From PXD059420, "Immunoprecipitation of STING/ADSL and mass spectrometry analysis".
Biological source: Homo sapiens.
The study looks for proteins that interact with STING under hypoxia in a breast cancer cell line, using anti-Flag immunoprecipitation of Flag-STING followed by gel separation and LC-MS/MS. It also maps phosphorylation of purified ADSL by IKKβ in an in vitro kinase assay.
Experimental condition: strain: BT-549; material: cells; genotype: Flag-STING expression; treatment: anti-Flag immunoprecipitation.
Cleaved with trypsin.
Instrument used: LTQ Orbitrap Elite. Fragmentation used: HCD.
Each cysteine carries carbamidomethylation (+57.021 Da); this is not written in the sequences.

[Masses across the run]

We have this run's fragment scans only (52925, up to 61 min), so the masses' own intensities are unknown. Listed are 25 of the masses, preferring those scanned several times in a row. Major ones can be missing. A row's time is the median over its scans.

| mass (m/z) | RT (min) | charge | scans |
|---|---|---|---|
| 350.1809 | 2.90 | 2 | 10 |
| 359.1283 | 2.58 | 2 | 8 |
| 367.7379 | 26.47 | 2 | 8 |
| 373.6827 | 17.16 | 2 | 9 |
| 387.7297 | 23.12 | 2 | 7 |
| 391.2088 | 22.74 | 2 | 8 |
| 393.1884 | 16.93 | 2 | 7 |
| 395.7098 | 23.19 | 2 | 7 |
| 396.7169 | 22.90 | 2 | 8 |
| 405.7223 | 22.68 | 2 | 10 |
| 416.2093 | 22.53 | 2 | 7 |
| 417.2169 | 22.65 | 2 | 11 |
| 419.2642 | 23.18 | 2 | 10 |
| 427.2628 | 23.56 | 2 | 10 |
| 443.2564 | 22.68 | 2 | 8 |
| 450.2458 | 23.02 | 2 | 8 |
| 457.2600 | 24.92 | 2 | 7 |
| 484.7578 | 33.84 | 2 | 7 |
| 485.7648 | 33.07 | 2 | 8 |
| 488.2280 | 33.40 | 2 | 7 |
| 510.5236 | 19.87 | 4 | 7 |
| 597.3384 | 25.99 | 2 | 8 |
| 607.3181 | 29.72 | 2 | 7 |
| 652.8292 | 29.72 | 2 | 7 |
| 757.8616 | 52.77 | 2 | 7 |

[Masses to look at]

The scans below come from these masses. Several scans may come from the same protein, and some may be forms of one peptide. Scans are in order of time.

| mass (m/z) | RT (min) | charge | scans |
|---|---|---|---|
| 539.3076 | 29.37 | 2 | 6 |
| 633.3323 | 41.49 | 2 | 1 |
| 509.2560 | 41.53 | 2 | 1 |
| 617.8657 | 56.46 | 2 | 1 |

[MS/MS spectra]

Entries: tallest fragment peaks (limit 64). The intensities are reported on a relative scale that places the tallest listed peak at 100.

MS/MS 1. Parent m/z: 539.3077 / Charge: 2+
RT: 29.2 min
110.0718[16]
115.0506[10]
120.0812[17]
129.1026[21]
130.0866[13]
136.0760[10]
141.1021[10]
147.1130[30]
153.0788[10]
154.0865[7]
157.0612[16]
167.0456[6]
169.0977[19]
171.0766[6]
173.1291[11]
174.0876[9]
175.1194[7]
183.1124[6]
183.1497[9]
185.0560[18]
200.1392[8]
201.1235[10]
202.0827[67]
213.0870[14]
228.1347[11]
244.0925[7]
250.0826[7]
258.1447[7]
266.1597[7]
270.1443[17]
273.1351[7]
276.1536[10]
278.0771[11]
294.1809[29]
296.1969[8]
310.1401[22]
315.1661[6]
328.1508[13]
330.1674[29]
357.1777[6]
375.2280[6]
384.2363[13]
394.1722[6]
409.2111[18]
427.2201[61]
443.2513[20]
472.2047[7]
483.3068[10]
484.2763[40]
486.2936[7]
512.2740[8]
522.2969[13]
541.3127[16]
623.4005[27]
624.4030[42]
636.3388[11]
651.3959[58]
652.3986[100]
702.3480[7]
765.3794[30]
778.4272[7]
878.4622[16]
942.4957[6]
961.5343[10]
Peptide: LNRVPAPPDV, 99%
From: Inhibitor of nuclear factor kappa-B kinase subunit epsilon (IKBKE, Q14164)
Explained peaks: y(3)+ = 330.1674 | y(4)+ = 427.2201 | b(2)+ = 228.1347 | b(3)+ = 384.2363 | b(4)+ = 483.3068 | b(6)+ = 651.3959 | y(4)-H2O+ = 409.2111 | a(2)+ = 200.1392 | a(6)+ = 623.4005

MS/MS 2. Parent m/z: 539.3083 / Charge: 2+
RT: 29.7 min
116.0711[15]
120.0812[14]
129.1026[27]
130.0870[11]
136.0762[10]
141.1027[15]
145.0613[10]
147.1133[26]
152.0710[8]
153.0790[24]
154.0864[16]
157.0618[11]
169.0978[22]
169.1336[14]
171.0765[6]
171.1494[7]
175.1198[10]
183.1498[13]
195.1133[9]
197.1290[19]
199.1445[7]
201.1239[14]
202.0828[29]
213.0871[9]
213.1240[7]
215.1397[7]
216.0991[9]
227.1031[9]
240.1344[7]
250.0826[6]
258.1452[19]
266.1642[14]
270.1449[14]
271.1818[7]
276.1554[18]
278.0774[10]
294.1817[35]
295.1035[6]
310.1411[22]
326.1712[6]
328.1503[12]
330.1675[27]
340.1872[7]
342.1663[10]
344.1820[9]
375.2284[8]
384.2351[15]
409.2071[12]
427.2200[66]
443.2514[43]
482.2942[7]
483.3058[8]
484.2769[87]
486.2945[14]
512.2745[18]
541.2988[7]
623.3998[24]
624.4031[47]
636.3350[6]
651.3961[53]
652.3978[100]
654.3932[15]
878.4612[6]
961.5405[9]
The same precursor as scan 1 and at about the same time. Recurring here: scan 1's b(3)+, b(4)+, b(6)+, y(3)+ and y(4)+.
Peptide: LNRVPAPPDV, 90%
From: Inhibitor of nuclear factor kappa-B kinase subunit epsilon (IKBKE, Q14164)
Explained peaks: y(3)+ = 330.1675 | y(4)+ = 427.2200 | b(3)+ = 384.2351 | b(4)+ = 483.3058 | b(6)+ = 651.3961 | y(4)-H2O+ = 409.2071 | a(6)+ = 623.3998

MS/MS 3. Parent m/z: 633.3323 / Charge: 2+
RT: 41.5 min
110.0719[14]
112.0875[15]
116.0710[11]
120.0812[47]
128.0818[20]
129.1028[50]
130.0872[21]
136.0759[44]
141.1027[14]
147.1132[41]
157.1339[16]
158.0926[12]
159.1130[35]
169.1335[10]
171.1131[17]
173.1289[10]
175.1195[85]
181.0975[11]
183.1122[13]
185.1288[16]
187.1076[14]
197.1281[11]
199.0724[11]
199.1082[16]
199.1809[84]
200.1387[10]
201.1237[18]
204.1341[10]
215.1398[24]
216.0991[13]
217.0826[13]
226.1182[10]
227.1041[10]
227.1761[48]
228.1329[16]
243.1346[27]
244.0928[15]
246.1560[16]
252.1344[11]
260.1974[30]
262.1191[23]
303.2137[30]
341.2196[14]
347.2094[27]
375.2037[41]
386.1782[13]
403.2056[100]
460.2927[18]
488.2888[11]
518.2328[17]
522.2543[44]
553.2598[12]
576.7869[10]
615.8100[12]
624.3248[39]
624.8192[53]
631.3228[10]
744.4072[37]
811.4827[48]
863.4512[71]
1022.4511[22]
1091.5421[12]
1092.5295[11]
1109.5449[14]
Peptide: LLASDLLDNNR with a sodium ion in place of a proton (+21.982 Da) (unlocalised), 90%
From: Inhibitor of nuclear factor kappa-B kinase subunit epsilon (IKBKE, Q14164)
Explained peaks: y(1)+ = 175.1195 | y(3)+ = 403.2056 | y(4)+ = 518.2328 | y(5)+ = 631.3228 | y(6)+ = 744.4072 | y(10)++ = 576.7869 | b(2)+ = 227.1761 | b(5)+ = 522.2543 | b(8)+ = 863.4512 | b(10)+ = 1091.5421 | y(1)-NH3+ = 158.0926 | y(3)-NH3+ = 386.1782 | y(9)-NH3+ = 1022.4511 | a(2)+ = 199.1809 | parent-H2O++ = 624.3248 | parent-NH3++ = 624.8192 | int LA-CO = 157.1339 | int LA = 185.1288 | imm(R-NH3) = 112.0875

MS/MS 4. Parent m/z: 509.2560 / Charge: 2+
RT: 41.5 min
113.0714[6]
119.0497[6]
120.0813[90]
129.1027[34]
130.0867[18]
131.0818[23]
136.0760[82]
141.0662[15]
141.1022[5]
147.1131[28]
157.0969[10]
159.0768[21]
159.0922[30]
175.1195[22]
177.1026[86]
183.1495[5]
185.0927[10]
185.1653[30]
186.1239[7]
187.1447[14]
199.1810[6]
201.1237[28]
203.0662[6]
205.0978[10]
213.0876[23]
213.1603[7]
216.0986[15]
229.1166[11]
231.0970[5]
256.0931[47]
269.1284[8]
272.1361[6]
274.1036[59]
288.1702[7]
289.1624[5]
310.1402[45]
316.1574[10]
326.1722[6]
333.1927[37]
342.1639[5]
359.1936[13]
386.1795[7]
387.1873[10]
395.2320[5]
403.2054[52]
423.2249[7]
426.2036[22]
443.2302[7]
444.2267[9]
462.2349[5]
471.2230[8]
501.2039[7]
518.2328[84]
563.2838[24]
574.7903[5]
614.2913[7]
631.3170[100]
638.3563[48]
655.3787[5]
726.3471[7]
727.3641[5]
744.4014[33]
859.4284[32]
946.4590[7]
Relative to scan 3, the neutral mass is about 248.15 Da lighter. Shared peaks include scan 3's y(1)+, y(3)+, y(4)+, y(5)+ and y(6)+. Moved by the same mass: scan 3's b(5)+ to 274.1036 (b(3)+ here).
Peptide: ASDLLDNNR, 99%
From: Inhibitor of nuclear factor kappa-B kinase subunit epsilon (IKBKE, Q14164)
Explained peaks: y(1)+ = 175.1195 | y(2)+ = 289.1624 | y(3)+ = 403.2054 | y(4)+ = 518.2328 | y(5)+ = 631.3170 | y(6)+ = 744.4014 | y(7)+ = 859.4284 | y(8)+ = 946.4590 | b(2)+ = 159.0768 | b(3)+ = 274.1036 | b(4)+ = 387.1873 | y(2)-NH3+ = 272.1361 | y(3)-NH3+ = 386.1795 | y(4)-NH3+ = 501.2039 | y(5)-NH3+ = 614.2913 | b(2)-H2O+ = 141.0662 | b(3)-H2O+ = 256.0931 | a(2)+ = 131.0818 | a(4)+ = 359.1936

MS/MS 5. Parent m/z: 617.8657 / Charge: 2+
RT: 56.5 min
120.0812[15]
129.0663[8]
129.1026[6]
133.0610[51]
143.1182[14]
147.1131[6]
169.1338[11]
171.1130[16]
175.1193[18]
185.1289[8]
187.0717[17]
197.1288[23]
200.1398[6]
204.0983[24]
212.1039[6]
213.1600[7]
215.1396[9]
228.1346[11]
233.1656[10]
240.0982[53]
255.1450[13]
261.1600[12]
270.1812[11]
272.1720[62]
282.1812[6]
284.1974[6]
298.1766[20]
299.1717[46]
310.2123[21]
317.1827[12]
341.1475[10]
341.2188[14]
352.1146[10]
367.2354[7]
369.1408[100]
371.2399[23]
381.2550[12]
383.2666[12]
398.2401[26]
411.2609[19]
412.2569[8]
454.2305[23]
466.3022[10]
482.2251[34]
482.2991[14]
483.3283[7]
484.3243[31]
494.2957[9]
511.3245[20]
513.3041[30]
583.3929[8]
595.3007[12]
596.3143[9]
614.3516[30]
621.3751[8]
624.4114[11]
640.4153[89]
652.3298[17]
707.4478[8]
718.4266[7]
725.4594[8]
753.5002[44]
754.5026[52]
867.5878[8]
Peptide: [Gln->pyro-Glu]-QQEILGVLVPR, 99%
From: Telomere length regulation protein TEL2 homolog (TELO2, Q9Y4R8)
Explained peaks: y(1)+ = 175.1193 | y(2)+ = 272.1720 | y(3)+ = 371.2399 | y(4)+ = 484.3243 | y(5)+ = 583.3929 | y(6)+ = 640.4153 | y(7)+ = 753.5002 | b(2)+ = 240.0982 | b(3)+ = 369.1408 | b(4)+ = 482.2251 | b(6)+ = 652.3298 | y(2)-NH3+ = 255.1450 | b(3)-NH3+ = 352.1146 | a(2)+ = 212.1039 | a(3)+ = 341.1475 | a(4)+ = 454.2305 | int LG-CO = 143.1182 | int VP-CO = 169.1338 | int LG = 171.1130 | int VP = 197.1288 | int VL = 213.1600 | int LGV = 270.1812 | int ILG = 284.1974 | int LVP = 310.2123 | int ILGV = 383.2666

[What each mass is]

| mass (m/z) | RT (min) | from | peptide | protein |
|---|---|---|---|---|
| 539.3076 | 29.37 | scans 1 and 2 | LNRVPAPPDV | IKBKE |
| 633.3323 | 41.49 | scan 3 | LLASDLLDNNR plus a sodium ion in place of a proton (+21.982 Da), site not determined | IKBKE |
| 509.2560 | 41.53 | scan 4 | ASDLLDNNR | IKBKE |
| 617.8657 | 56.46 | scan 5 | [Gln->pyro-Glu]-QQEILGVLVPR | TELO2 |

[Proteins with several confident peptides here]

- Scans 1, 2, 3 and 4: 3 peptides of Inhibitor of nuclear factor kappa-B kinase subunit epsilon (IKBKE, Q14164). These scans cover residues 692-702 and 707-716 of its 716 residues.